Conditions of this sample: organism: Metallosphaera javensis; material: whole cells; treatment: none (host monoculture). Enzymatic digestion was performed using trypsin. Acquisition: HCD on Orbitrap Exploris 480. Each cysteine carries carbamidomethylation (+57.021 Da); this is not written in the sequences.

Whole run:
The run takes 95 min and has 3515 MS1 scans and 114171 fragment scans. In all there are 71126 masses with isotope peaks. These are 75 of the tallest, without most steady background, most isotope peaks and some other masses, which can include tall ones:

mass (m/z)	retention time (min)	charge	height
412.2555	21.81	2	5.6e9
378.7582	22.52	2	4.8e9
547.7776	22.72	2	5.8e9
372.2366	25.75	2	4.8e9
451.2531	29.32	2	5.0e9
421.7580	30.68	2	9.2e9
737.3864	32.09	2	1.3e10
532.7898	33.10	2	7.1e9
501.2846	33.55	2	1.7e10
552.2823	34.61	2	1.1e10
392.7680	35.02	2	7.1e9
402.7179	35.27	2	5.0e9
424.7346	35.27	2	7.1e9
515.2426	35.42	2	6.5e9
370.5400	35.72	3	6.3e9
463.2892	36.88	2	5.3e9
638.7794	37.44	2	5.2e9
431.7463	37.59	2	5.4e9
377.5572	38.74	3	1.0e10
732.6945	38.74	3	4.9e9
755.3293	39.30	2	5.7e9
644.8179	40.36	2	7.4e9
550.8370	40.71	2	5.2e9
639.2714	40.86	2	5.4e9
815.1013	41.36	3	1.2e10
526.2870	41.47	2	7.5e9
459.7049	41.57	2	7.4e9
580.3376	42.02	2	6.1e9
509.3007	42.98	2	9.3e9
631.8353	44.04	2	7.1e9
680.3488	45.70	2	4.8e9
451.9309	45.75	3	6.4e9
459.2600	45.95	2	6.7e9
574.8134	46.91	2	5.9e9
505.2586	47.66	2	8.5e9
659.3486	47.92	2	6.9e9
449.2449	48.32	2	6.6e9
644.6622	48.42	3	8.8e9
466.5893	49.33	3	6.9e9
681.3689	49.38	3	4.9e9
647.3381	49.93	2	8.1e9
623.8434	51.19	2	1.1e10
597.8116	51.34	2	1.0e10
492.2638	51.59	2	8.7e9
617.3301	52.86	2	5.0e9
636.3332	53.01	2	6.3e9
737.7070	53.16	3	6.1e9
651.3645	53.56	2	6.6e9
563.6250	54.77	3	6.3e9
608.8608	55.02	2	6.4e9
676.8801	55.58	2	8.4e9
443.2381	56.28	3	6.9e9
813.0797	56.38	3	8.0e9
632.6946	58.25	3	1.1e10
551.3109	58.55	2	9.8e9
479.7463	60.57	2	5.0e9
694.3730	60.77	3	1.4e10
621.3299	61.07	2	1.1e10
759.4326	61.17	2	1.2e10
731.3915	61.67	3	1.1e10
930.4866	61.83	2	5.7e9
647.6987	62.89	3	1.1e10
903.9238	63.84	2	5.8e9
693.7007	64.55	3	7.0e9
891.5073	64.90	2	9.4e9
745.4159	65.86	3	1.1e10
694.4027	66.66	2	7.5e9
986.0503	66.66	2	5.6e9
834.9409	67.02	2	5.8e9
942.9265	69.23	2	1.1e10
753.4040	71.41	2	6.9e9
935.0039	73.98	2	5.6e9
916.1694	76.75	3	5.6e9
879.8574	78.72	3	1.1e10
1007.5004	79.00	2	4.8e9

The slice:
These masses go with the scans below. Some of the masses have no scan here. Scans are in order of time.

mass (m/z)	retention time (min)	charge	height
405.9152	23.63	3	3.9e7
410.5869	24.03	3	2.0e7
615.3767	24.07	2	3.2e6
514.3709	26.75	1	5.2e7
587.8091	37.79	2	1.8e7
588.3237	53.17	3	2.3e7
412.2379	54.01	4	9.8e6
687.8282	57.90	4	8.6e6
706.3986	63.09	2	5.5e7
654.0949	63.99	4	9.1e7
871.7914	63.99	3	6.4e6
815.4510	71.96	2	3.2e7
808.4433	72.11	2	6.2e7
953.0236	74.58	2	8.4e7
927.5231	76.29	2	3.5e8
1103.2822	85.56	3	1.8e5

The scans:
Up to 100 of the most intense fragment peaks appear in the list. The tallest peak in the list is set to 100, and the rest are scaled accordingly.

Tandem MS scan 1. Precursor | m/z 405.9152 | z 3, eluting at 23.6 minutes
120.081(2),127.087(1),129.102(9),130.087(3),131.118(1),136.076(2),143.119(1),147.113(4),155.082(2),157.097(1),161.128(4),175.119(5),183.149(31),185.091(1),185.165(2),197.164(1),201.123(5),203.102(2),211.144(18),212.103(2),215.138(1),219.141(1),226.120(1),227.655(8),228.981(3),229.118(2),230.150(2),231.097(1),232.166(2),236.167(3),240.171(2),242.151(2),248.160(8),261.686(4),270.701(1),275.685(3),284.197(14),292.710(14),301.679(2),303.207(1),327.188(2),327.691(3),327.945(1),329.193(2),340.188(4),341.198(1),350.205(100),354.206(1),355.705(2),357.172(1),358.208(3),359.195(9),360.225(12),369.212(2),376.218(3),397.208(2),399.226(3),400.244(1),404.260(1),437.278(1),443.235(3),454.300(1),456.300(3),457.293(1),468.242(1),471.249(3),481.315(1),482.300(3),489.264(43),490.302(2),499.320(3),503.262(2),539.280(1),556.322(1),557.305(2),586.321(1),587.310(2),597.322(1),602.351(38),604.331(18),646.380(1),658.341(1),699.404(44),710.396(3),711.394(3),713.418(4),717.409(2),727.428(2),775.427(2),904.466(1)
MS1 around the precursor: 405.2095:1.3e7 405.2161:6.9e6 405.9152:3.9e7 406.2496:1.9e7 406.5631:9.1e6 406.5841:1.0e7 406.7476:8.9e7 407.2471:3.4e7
Identified fragments: y1 +K 147.113; y2 +T 248.160; y3 +Q 376.218; y5 +DL 604.331; y6 +L 717.409; b2++ +KK 129.102; b4 +EL 499.320; b6 +LD 727.428; y1-NH3 130.087; y2-H2O 230.150; y3-H2O 358.208; y3-NH3 359.195; y5-H2O 586.321; y5-NH3 587.310; y6-H2O 699.404; y6-H2O++ 350.205; b2-NH3 240.171; b3-NH3 369.212; b4-H2O 481.315; b4-NH3 482.300; b6-NH3 710.396; b6-NH3++ 355.705; prec-NH3+++ 400.244; int(LD-CO) 201.123; int(LD) 229.118; int(LQ) 242.151
Likeliest peptide: KKELLDLQTK
Est. probability: 0.99

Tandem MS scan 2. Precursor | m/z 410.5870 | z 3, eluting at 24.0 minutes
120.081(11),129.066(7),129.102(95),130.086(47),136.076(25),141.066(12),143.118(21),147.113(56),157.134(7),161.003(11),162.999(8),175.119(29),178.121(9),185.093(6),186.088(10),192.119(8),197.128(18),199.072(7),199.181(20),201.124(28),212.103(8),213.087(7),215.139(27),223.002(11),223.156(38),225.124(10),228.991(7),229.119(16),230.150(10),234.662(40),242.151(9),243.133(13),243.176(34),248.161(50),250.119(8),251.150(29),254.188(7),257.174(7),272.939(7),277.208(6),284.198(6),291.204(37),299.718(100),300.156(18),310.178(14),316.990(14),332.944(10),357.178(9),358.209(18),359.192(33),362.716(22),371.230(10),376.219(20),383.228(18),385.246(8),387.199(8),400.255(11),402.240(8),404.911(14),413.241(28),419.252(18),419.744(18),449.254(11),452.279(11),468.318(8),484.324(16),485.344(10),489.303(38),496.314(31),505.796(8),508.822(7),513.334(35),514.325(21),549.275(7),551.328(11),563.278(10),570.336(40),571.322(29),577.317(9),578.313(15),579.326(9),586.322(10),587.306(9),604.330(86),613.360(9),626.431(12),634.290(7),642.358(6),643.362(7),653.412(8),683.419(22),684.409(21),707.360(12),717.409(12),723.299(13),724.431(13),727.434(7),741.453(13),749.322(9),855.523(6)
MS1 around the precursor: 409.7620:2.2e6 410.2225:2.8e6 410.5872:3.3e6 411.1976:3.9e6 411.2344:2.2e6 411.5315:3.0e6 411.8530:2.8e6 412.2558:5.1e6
Identified fragments: y1 +K 147.113; y2 +T 248.161; y3 +Q 376.219; y4 +L 489.303; y5 +D 604.330; y6 +L 717.409; b3 +K[Methyl]KE 400.255; b4++ +L 257.174; b6 +LD 741.453; b6++ 371.230; y1-H2O 129.102; y1-NH3 130.086; y2-H2O 230.150; y3-H2O 358.209; y3-NH3 359.192; y5-H2O 586.322; y5-NH3 587.306; b2-NH3 254.188; b3-NH3 383.228; b3-NH3++ 192.119; b4-NH3 496.314; b6-NH3 724.431; b6-NH3++ 362.716; prec-NH3+++ 404.911; int(DLQ) 357.178
Likeliest peptide: K[Methyl]KELLDLQTK
Est. probability: 0.45
Close rivals: KK[Methyl]ELLDLQTK 0.40
The fragments leave the site open.

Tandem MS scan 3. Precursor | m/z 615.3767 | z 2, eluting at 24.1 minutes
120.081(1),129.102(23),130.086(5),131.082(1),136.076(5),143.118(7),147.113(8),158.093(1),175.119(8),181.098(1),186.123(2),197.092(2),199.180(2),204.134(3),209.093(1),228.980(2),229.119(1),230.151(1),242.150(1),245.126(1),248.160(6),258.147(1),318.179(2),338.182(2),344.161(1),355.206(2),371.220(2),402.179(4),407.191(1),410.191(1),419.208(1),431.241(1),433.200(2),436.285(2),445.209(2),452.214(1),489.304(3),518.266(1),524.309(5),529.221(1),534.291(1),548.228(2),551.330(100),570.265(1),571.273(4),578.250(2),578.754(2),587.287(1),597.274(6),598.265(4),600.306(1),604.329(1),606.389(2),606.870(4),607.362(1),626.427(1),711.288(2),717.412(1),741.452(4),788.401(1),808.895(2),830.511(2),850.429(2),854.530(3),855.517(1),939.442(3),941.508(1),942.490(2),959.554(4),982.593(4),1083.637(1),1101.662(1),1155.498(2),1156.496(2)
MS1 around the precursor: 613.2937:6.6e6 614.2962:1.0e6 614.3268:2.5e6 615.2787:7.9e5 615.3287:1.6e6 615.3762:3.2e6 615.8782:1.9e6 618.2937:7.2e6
Compared with scan 1, the neutral mass is about 14.02 Da heavier. Shared peaks include that scan's y1, y2, y5 and y6. Shifted by that mass: scan 1's b6 to 741.452.
Identified fragments: y1 +K 147.113; y2 +T 248.160; y4 +LQ 489.304; y5 +D 604.329; y6 +L 717.412; y7 +L 830.511; y8 +E 959.554; y9 +K[Methyl] 1101.662; y9++ 551.330; b5 626.427; b6 +D 741.452; b7 +L 854.530; b8 +Q 982.593; b9 +T 1083.637; y1-H2O 129.102; y1-NH3 130.086; y2-H2O 230.151; prec-NH3++ 606.870; int(LD) 229.119; int(LQ) 242.150
Likeliest peptide: KK[Methyl]ELLDLQTK
Est. probability: 0.75
Close rivals: K[Methyl]KELLDLQTK 0.10
The fragments leave the site open.

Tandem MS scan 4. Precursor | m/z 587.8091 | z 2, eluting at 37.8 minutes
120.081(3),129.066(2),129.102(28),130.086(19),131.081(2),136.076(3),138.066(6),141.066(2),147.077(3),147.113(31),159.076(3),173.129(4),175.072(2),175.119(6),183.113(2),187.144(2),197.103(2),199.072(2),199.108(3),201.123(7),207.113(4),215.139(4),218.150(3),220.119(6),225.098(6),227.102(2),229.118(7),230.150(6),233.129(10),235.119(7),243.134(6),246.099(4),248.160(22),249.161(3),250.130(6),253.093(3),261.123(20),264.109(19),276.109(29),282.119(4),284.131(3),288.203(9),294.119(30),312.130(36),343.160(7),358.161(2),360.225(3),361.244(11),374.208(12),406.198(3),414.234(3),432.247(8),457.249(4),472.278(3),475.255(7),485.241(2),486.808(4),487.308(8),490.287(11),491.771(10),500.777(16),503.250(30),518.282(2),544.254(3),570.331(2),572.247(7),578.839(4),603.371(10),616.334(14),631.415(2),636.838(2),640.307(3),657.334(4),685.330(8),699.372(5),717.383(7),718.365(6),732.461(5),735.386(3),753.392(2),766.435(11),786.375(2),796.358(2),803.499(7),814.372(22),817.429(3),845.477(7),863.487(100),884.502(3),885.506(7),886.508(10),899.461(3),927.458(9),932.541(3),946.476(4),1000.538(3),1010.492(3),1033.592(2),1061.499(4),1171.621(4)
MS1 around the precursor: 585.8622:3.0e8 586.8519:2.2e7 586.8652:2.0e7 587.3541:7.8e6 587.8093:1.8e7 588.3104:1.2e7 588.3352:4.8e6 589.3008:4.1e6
Identified fragments: y1 +K 147.113; y2 +T 248.160; y3 +L 361.244; y4 +E 490.287; y5 +I 603.371; y6 +Y 766.435; y7 +P 863.487; y7++ 432.247; y8 +H 1000.538; y8++ 500.777; b2 +SS 175.072; b3 +H 312.130; b5 +PY 572.247; b6 +I 685.330; b7 +E 814.372; b8 +L 927.458; y1-H2O 129.102; y1-NH3 130.086; y2-H2O 230.150; y4-H2O 472.278; y7-H2O 845.477; y8-H2O++ 491.771; b3-H2O 294.119; b7-H2O 796.358; b9-H2O 1010.492; a2 147.077; a5 544.254; a6 657.334; a7 786.375; a8 899.461; int(LT-CO) 187.144; int(SH-CO) 197.103; int(LT) 215.139; int(SH) 225.098; int(PY-CO) 233.129; int(HP) 235.119; int(IE) 243.134; int(PY) 261.123; int(PYI) 374.208; int(YIE) 406.198; int(PYIE) 503.250; int(PYIEL) 616.334; int(PYIELT) 717.383; Imm-Y 136.076
Likeliest peptide: SSHPYIELTK
Est. probability: 0.99

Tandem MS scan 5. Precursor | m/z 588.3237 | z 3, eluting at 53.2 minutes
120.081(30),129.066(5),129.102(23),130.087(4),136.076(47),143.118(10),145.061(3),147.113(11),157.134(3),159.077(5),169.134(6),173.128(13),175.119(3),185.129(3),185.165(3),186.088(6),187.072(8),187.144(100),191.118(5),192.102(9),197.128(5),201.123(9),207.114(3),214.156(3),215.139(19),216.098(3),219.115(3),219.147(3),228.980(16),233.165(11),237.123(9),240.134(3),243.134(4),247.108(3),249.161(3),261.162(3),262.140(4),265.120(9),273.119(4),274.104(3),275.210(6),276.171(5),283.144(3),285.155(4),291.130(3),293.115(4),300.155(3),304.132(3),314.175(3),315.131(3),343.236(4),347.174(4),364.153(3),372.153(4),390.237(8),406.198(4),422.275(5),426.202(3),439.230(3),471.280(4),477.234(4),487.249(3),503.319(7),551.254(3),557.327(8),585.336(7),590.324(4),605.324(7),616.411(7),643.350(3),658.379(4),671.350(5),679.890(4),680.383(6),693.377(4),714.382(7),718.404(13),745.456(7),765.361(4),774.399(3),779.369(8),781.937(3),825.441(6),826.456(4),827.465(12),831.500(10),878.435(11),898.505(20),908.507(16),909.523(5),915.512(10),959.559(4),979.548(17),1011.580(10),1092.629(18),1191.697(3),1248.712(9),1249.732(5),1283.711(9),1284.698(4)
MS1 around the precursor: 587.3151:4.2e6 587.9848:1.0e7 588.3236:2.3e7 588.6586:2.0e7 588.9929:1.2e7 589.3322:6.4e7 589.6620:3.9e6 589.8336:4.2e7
Identified fragments: -
Likeliest peptide: unknown

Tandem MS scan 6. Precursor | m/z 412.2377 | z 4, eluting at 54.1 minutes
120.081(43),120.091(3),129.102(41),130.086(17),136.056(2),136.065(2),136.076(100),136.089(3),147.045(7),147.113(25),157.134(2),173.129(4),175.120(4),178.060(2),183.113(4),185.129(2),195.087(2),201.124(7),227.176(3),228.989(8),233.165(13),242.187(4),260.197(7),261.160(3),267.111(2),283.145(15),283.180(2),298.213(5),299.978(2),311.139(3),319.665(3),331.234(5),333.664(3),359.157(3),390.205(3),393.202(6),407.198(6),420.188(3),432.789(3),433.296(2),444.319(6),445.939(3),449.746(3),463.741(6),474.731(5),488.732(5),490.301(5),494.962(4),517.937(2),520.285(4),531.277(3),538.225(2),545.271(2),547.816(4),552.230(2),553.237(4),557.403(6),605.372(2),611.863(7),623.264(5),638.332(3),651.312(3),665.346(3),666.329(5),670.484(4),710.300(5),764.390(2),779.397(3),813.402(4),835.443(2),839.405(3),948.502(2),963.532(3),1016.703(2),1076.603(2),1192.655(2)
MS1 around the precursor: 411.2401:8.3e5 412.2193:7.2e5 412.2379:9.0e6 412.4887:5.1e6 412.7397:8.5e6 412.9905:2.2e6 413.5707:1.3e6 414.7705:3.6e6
Identified fragments: y1 +K 147.113; y2 +I 260.197; y3 +A 331.234; y4 +L 444.319; y5 +L 557.403; y6 +L 670.484; y8++ +GH 432.789; y9++ +N[Deamidated] 490.301; y10++ +D 547.816; y11++ +K 611.863; y12+++ +L 445.939; y13+++ +F 494.962; b2 +YF 311.139; b8++ 488.732; b9++ +L 545.271; y1-H2O 129.102; y1-NH3 130.086; y2-H2O 242.187; y10-H2O 1076.603; a2 283.145; int(LA-CO) 157.134; int(LA) 185.129; int(GH) 195.087; int(LL) 227.176; int(FL-CO) 233.165; int(FL) 261.160; int(LLA) 298.213; int(KDN[Deamidated]) 359.157; Imm-F 120.081; Imm-Y 136.076
Likeliest peptide: YFLKDN[Deamidated]GHLLLAIK
Est. probability: 0.99

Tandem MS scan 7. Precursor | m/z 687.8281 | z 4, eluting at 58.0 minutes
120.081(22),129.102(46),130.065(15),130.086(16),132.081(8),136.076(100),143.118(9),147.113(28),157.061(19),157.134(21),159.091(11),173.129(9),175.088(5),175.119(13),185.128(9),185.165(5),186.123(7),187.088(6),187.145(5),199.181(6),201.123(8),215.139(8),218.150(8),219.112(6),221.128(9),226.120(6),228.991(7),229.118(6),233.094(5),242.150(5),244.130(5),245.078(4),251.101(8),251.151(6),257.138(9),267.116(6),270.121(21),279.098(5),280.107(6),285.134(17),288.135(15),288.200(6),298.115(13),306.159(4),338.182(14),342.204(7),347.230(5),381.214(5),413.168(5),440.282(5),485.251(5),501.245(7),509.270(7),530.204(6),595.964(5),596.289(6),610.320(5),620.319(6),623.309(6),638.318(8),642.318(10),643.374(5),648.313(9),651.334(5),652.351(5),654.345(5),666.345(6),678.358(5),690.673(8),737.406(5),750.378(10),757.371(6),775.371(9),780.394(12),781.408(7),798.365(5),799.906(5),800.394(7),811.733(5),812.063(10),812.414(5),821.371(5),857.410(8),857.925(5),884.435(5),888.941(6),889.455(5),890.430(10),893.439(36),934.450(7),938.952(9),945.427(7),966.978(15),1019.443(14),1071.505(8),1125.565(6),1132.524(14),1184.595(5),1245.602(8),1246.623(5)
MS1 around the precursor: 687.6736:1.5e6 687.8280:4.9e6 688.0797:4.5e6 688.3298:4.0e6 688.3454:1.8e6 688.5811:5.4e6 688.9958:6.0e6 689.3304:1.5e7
Identified fragments: y1 +K 147.113; y2 +A 218.150; y3 +Y 381.214; y4 +Q 509.270; y5 +E 638.318; y6 +H 775.371; y9 +VED[Methyl] 1132.524; y10 +L 1245.602; y10++ 623.309; y13++ +ADK 780.394; y15++ +PE 893.439; y15+++ 595.964; y16++ +F 966.978; y17+++ +H 690.673; y19+++ +SI 757.371; y20+++ +Y 811.733; y1-H2O 129.102; y1-NH3 130.086; y2-NH3 201.123; y11-H2O++ 678.358; y15-H2O++ 884.435; b2-H2O 298.115; b6-H2O 798.365; b7-H2O 945.427; a2 288.135; int(SIH) 338.182; int(LVE) 342.204; int(PEAD) 413.168; int(SIHF) 485.251; int(YSIH) 501.245; int(PEADKL) 654.345; Imm-F 120.081; Imm-Y 136.076; Imm-W 159.091; y20+++ M+1 812.063
Likeliest peptide: EWYSIHFPEADKLVED[Methyl]HEQYAK
Est. probability: 0.35
Close rivals: EWYSIHFPEADKLVE[Methyl]DHEQYAK 0.20; EWYSIHFPEADK[Methyl]LVEDHEQYAK 0.10; EWYSIHFPEAD[Methyl]KLVEDHEQYAK 0.05
The fragments leave the site open.

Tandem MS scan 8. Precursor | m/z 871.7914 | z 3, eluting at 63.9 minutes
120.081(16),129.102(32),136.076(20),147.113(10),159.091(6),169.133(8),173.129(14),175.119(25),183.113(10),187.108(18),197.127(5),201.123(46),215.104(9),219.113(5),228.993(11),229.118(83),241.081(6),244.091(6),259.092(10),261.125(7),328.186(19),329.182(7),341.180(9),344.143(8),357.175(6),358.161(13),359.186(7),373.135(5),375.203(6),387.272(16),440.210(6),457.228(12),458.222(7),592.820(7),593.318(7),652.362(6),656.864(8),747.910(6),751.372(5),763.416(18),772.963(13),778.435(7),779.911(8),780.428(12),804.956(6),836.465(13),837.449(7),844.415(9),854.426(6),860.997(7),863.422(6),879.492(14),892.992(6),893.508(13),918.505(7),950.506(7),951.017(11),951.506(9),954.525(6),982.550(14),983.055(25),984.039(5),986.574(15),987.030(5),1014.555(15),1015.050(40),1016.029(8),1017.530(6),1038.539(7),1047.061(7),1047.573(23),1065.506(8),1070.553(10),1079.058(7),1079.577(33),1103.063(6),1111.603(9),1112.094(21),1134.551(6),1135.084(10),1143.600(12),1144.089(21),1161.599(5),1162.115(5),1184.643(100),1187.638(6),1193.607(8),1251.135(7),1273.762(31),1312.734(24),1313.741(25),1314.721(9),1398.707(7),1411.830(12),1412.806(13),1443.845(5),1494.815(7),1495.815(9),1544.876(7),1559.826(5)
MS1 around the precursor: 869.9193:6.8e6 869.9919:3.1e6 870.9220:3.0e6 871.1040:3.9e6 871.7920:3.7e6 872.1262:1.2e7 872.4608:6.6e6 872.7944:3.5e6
Identified fragments: y1 +R 175.119; y3 +VI 387.272; y7 879.492; y10 +PAH 1184.643; y10++ 592.820; y11 +K 1312.734; y11++ 656.864; b2 +LD 229.118; y9-NH3 1070.553; y13-NH3++ 763.416; a2 201.123; int(GAD) 244.091; int(LDV) 328.186; int(GADI) 357.175; int(DLE) 358.161; int(EGAD) 373.135; Imm-Y 136.076; y10++ M+1 593.318; y11 M+1 1313.741
Likeliest peptide: LDLEEGADILMVKPAHTYLDVIR selected as M+2
Est. probability: 0.70
Close rivals: LDIEEGADILMVKPAHTYLDVIR selected as M+2 0.15
I/L variants: identical fragment masses.

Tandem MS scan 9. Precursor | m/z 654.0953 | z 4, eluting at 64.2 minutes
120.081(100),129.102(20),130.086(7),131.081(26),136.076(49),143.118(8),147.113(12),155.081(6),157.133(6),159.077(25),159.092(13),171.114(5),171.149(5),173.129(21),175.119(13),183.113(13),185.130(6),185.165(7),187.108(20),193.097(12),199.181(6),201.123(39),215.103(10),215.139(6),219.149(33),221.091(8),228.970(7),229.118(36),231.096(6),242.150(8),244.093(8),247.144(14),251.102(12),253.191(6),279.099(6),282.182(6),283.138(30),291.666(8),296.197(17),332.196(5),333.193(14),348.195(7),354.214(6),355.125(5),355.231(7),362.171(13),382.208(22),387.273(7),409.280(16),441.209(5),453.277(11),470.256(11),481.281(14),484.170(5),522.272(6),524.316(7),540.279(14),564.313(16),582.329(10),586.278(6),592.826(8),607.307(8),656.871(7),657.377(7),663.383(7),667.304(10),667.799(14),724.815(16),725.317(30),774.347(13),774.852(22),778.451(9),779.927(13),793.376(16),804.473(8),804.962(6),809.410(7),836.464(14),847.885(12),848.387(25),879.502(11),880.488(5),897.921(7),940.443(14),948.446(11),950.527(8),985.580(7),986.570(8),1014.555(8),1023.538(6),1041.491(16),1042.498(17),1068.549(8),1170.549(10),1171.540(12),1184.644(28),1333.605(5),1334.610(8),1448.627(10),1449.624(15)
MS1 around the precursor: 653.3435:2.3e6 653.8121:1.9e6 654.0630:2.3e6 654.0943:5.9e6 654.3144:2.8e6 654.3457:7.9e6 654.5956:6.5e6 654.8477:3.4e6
Identified fragments: y1 +R 175.119; y3 +VI 387.273; y6 +YLD 778.451; y7 +T 879.502; y10 +PAH 1184.644; y10++ 592.826; y11++ +K 656.871; b2 +LD 229.118; a2 201.123; Imm-Y 136.076; y11++ M+1 657.377
Likeliest peptide: LDLEEGADILMVKPAHTYLDVIR selected as M+2
Est. probability: 0.65
Close rivals: LDIEEGADILMVKPAHTYLDVIR selected as M+2 0.15
I/L variants: identical fragment masses.

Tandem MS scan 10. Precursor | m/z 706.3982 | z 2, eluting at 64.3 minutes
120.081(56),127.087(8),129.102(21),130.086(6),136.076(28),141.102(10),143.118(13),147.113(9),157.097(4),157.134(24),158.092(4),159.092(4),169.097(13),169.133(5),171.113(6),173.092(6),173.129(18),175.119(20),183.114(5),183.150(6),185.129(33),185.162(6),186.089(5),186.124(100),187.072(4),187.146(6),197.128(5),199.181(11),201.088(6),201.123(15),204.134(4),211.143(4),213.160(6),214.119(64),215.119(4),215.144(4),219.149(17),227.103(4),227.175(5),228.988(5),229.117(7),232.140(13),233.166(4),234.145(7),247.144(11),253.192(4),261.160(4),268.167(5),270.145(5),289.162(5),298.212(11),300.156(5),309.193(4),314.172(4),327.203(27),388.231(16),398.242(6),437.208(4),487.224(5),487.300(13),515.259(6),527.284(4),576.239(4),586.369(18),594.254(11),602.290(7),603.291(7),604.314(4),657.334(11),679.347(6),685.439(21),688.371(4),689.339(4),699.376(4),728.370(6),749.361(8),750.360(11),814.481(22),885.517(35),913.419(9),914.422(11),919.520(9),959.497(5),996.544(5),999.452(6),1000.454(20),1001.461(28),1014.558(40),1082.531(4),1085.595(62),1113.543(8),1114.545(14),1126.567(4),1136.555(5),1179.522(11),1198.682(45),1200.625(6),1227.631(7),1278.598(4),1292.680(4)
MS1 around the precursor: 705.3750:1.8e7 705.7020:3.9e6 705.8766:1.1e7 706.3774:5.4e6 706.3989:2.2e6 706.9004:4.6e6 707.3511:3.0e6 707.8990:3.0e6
Identified fragments: y1 +R 175.119; y2 +G 232.140; y4 +GV 388.231; y5 +V 487.300; y6 +V 586.369; y7 +V 685.439; y8 +E 814.481; y9 +A 885.517; y10 +E 1014.558; y11 +A 1085.595; y12 +L 1198.682; b2 +NV 214.119; b3 +L 327.203; b4 +A 398.242; b5 +E 527.284; y1-NH3 158.092; y10-H2O 996.544; b3-H2O 309.193; a2 186.124; int(VG-CO) 129.102; int(VG) 157.097; int(LA-CO) 157.134; int(AE-CO) 173.092; int(LA) 185.129; int(AE) 201.088; int(EV-CO) 201.123; int(VL) 213.160; int(EV) 229.117; int(VVV) 298.212; int(AEV) 300.156; int(LAE) 314.172
Likeliest peptide: NVLAEAEVVVGVGR
Est. probability: 0.99

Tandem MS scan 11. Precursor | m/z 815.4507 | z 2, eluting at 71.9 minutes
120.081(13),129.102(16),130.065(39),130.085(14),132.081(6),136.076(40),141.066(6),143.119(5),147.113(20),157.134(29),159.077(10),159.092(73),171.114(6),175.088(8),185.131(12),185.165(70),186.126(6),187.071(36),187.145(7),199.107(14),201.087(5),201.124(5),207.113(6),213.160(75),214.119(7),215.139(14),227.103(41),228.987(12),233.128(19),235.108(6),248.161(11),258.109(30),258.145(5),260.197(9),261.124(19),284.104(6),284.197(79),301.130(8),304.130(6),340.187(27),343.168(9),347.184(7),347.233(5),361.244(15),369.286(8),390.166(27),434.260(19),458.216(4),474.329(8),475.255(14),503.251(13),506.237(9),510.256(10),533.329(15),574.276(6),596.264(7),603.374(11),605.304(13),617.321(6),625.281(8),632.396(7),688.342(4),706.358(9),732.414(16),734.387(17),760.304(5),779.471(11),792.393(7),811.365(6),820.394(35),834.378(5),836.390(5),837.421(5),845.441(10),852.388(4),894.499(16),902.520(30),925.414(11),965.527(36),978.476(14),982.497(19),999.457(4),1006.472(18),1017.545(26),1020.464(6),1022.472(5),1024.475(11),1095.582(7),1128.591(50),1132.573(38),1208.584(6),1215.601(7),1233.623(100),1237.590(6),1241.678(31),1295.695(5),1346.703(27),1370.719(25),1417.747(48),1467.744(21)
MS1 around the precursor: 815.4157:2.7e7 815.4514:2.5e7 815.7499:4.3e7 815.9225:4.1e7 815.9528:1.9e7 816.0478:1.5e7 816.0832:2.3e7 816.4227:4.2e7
Identified fragments: -
Likeliest peptide: unassigned

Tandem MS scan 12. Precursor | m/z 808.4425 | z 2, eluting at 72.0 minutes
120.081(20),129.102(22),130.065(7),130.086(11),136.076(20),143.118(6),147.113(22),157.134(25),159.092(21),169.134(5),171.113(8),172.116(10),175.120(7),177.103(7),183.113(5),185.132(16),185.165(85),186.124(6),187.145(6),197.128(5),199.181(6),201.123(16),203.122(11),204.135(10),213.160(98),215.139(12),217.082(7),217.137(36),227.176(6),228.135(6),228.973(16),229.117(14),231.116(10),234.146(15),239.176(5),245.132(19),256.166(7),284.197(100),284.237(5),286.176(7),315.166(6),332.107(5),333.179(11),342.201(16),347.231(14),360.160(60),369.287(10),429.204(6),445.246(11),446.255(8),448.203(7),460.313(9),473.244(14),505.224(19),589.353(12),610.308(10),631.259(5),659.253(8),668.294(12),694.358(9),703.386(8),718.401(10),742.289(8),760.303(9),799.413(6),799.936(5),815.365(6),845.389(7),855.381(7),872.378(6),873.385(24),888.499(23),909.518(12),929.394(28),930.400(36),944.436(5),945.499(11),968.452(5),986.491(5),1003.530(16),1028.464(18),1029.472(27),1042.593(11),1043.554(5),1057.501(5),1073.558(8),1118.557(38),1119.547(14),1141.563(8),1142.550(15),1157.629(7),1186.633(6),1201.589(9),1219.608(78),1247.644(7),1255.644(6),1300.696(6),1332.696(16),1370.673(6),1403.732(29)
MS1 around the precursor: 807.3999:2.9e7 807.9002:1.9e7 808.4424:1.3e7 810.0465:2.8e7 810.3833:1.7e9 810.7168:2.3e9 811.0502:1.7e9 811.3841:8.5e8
Identified fragments: y1 +K 147.113; y2 +S 234.146; y3 +L 347.231; y5 +E[Methyl]V 589.353; y6 +E 718.401; y8 +GL 888.499; y9 +D 1003.530; y10 +D 1118.557; y11 +T 1219.608; y11++ 610.308; y12 +I 1332.696; y13 +A 1403.732; b2 +IV 213.160; b3 +A 284.197; y1-H2O 129.102; y1-NH3 130.086; y11-H2O 1201.589; a2 185.165; prec-NH3++ 799.936; int(AIT) 286.176; int(TDD) 332.107
Likeliest peptide: IVAITDDGLEE[Methyl]VLSK
Est. probability: 0.60
Close rivals: IVAITDDGLE[Methyl]EVLSK 0.05
The fragments leave the site open.

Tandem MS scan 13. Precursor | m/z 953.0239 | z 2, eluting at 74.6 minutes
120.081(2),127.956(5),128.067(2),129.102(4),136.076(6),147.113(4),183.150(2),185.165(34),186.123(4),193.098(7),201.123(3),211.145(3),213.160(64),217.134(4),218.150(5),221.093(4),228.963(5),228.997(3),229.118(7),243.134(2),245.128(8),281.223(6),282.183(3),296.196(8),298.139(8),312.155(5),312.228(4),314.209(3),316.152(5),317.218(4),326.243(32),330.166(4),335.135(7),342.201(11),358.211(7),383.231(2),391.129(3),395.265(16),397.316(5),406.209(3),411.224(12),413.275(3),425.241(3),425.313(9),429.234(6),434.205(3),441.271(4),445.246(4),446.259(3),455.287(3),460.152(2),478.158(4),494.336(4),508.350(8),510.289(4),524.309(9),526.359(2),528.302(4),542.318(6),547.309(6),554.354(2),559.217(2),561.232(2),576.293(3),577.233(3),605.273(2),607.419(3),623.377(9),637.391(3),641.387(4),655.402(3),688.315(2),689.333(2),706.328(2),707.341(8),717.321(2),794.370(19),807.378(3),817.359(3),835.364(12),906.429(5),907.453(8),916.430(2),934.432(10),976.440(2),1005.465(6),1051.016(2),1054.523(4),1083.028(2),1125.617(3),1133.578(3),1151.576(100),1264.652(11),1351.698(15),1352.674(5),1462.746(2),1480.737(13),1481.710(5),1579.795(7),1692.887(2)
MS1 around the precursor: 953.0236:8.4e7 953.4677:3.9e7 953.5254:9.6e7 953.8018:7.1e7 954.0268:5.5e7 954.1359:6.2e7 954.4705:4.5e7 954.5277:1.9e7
Identified fragments: y1 +K 147.113; y2 +A 218.150; y3 +V 317.218; y4 +E 446.259; y5 +T 547.309; y6 +C 707.341; y7 +S 794.370; y8 +I 907.453; y9 +F 1054.523; y10 +P 1151.576; y10++ 576.293; y11 +L 1264.652; y12 +S 1351.698; y13 +E 1480.737; y14 +V 1579.795; y15 +I 1692.887; b2 +LV 213.160; b3 +I 326.243; b4 +V 425.313; b5 +E 554.354; b6 +S 641.387; y1-H2O 129.102; y2-NH3 201.123; y4-NH3 429.234; y6-H2O 689.333; b6-H2O 623.377; a2 185.165; a4 397.316; a5 526.359; int(LP-CO) 183.150; int(LP) 211.145; int(PF-CO) 217.134; int(VE) 229.118; int(PF) 245.128; int(VES-H2O) 298.139; int(ESL-H2O) 312.155; int(VIV) 312.228; int(VES) 316.152; int(ESL) 330.166; int(IVE) 342.201; int(LPF) 358.211; int(CTE) 391.129; int(VIVE) 441.271; int(SLPF) 445.246; int(SCTE) 478.158; int(PFISC) 605.273; Imm-F 120.081
Likeliest peptide: LVIVESLPFISCTEVAK
Est. probability: 0.99

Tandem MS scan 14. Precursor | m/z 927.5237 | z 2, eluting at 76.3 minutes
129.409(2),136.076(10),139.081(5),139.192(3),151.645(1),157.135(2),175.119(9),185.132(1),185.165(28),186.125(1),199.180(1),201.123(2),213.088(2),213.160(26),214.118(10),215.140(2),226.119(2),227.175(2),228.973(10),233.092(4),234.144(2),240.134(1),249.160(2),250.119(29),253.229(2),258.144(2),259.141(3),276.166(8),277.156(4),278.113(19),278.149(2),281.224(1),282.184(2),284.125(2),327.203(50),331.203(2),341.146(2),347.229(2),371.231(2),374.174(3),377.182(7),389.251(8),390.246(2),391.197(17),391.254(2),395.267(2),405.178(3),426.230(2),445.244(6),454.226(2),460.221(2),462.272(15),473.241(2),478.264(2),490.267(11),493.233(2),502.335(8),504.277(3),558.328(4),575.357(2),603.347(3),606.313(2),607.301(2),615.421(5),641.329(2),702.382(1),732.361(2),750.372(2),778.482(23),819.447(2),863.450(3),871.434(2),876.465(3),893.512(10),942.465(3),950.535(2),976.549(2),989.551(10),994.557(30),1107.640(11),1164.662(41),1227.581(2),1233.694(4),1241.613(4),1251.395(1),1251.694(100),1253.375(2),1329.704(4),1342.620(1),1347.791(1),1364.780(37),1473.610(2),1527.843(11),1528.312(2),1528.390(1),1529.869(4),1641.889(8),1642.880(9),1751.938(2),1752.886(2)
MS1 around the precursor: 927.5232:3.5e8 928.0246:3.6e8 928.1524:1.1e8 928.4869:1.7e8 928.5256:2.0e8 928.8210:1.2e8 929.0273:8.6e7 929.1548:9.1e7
Identified fragments: y1 +R 175.119; y2 +T 276.166; y3 +I 389.251; y4 +I 502.335; y5 +I 615.421; y6 +Y 778.482; y7 +D 893.512; y8 +T 994.557; y9 +L 1107.640; y10 +G 1164.662; y11 +S 1251.694; y12 +L 1364.780; y13 +Y 1527.843; y14 +N 1641.889; b2 +LV 213.160; b3 +N 327.203; b4 +Y 490.267; b5 +L 603.347; y2-NH3 259.141; y8-H2O 976.549; y11-H2O 1233.694; b4-NH3 473.241; a2 185.165; a4 462.272; a5 575.357; int(VN-CO) 186.125; int(II-CO) 199.180; int(LS) 201.123; int(VN) 214.118; int(LT) 215.140; int(II) 227.175; int(LSG-H2O) 240.134; int(YL-CO) 249.160; int(NY-CO) 250.119; int(LSG) 258.144; int(YL) 277.156; int(NY) 278.113; int(LSGL) 371.231; int(VNY) 377.182; int(NYL) 391.197; int(LTDY) 493.233; Imm-Y 136.076; y14 M+1 1642.880
Likeliest peptide: LVNYLSGLTDYIIITR
Est. probability: 0.99

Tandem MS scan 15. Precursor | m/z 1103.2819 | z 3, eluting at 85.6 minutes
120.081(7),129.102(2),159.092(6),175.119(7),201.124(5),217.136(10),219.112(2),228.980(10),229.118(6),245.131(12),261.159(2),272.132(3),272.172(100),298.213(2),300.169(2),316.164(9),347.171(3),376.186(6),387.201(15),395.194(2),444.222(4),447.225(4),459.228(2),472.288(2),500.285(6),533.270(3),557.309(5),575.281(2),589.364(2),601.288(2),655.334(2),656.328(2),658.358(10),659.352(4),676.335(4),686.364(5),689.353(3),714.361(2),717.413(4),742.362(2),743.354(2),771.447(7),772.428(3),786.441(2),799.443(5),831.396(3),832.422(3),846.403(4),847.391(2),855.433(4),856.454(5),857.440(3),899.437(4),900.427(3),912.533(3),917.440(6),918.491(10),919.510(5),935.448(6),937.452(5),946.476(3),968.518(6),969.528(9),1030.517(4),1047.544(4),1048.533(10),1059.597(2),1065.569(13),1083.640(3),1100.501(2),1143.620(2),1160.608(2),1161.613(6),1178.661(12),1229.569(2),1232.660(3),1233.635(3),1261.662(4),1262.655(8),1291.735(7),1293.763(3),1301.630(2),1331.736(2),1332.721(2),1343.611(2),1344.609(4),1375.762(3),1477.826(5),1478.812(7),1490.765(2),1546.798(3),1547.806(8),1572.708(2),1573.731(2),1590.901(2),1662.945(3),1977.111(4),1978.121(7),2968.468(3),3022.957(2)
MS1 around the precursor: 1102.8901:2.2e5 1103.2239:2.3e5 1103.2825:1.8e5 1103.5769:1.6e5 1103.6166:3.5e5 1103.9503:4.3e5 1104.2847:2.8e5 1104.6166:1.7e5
Identified fragments: y1 +R 175.119; y2 +P 272.172; y3 +D 387.201; y4 +G 444.222; y5 +L 557.309; y6 +T 658.358; y7 +I 771.447; y8 +F 918.491; y9 +F 1065.569; y10 +L 1178.661; y11 +L 1291.735; y12 +W 1477.826; y13 +L 1590.901; y17 1977.111; b2 +DI 229.118; b3 +F 376.186; b4 +A 447.225; b5 +Q 575.281; b6 +T 676.335; b9 +STA 935.448; b10 +L 1048.533; b11 +I 1161.613; b12 +A 1232.660; b13 +V 1331.736; y9-H2O 1047.544; b8-H2O 846.403; b8-NH3 847.391; b9-H2O 917.440; b10-H2O 1030.517; b11-H2O 1143.620; a2 201.124; int(FA) 219.112; int(IF) 261.159; int(ALI) 298.213; int(LW) 300.169; int(PFA) 316.164; int(FAQ) 347.171; int(PFAAL) 500.285; int(PFAALW) 686.364; Imm-F 120.081; Imm-W 159.092; y17 M+1 1978.121
Likeliest peptide: DIFAQTSTALIAVPFAALWLLFFITLGDPR
Est. probability: 0.90
Likely co-fragmented peptide: MLVDSLGDITITNDGATILDK (2+, m/z 1103.07): b2 245.131; b4 459.228; y7 717.413; b8 831.396; y12 1261.662; y15 1546.798

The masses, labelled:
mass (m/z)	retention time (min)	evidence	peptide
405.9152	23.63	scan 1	KKELLDLQTK
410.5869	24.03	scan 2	K[Methyl]KELLDLQTK (site uncertain)
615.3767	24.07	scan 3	KK[Methyl]ELLDLQTK (site uncertain)
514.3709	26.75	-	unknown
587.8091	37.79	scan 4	SSHPYIELTK
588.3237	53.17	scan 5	unknown
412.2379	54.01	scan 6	YFLKDN[Deamidated]GHLLLAIK
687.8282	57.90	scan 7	EWYSIHFPEADKLVED[Methyl]HEQYAK (only a guess)
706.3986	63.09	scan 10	NVLAEAEVVVGVGR
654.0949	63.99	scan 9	LDLEEGADILMVKPAHTYLDVIR selected as M+2 (uncertain)
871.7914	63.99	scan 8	LDLEEGADILMVKPAHTYLDVIR selected as M+2 (I or L uncertain)
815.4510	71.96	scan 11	unknown
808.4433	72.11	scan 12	IVAITDDGLEE[Methyl]VLSK (uncertain)
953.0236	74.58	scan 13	LVIVESLPFISCTEVAK
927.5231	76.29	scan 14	LVNYLSGLTDYIIITR
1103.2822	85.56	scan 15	DIFAQTSTALIAVPFAALWLLFFITLGDPR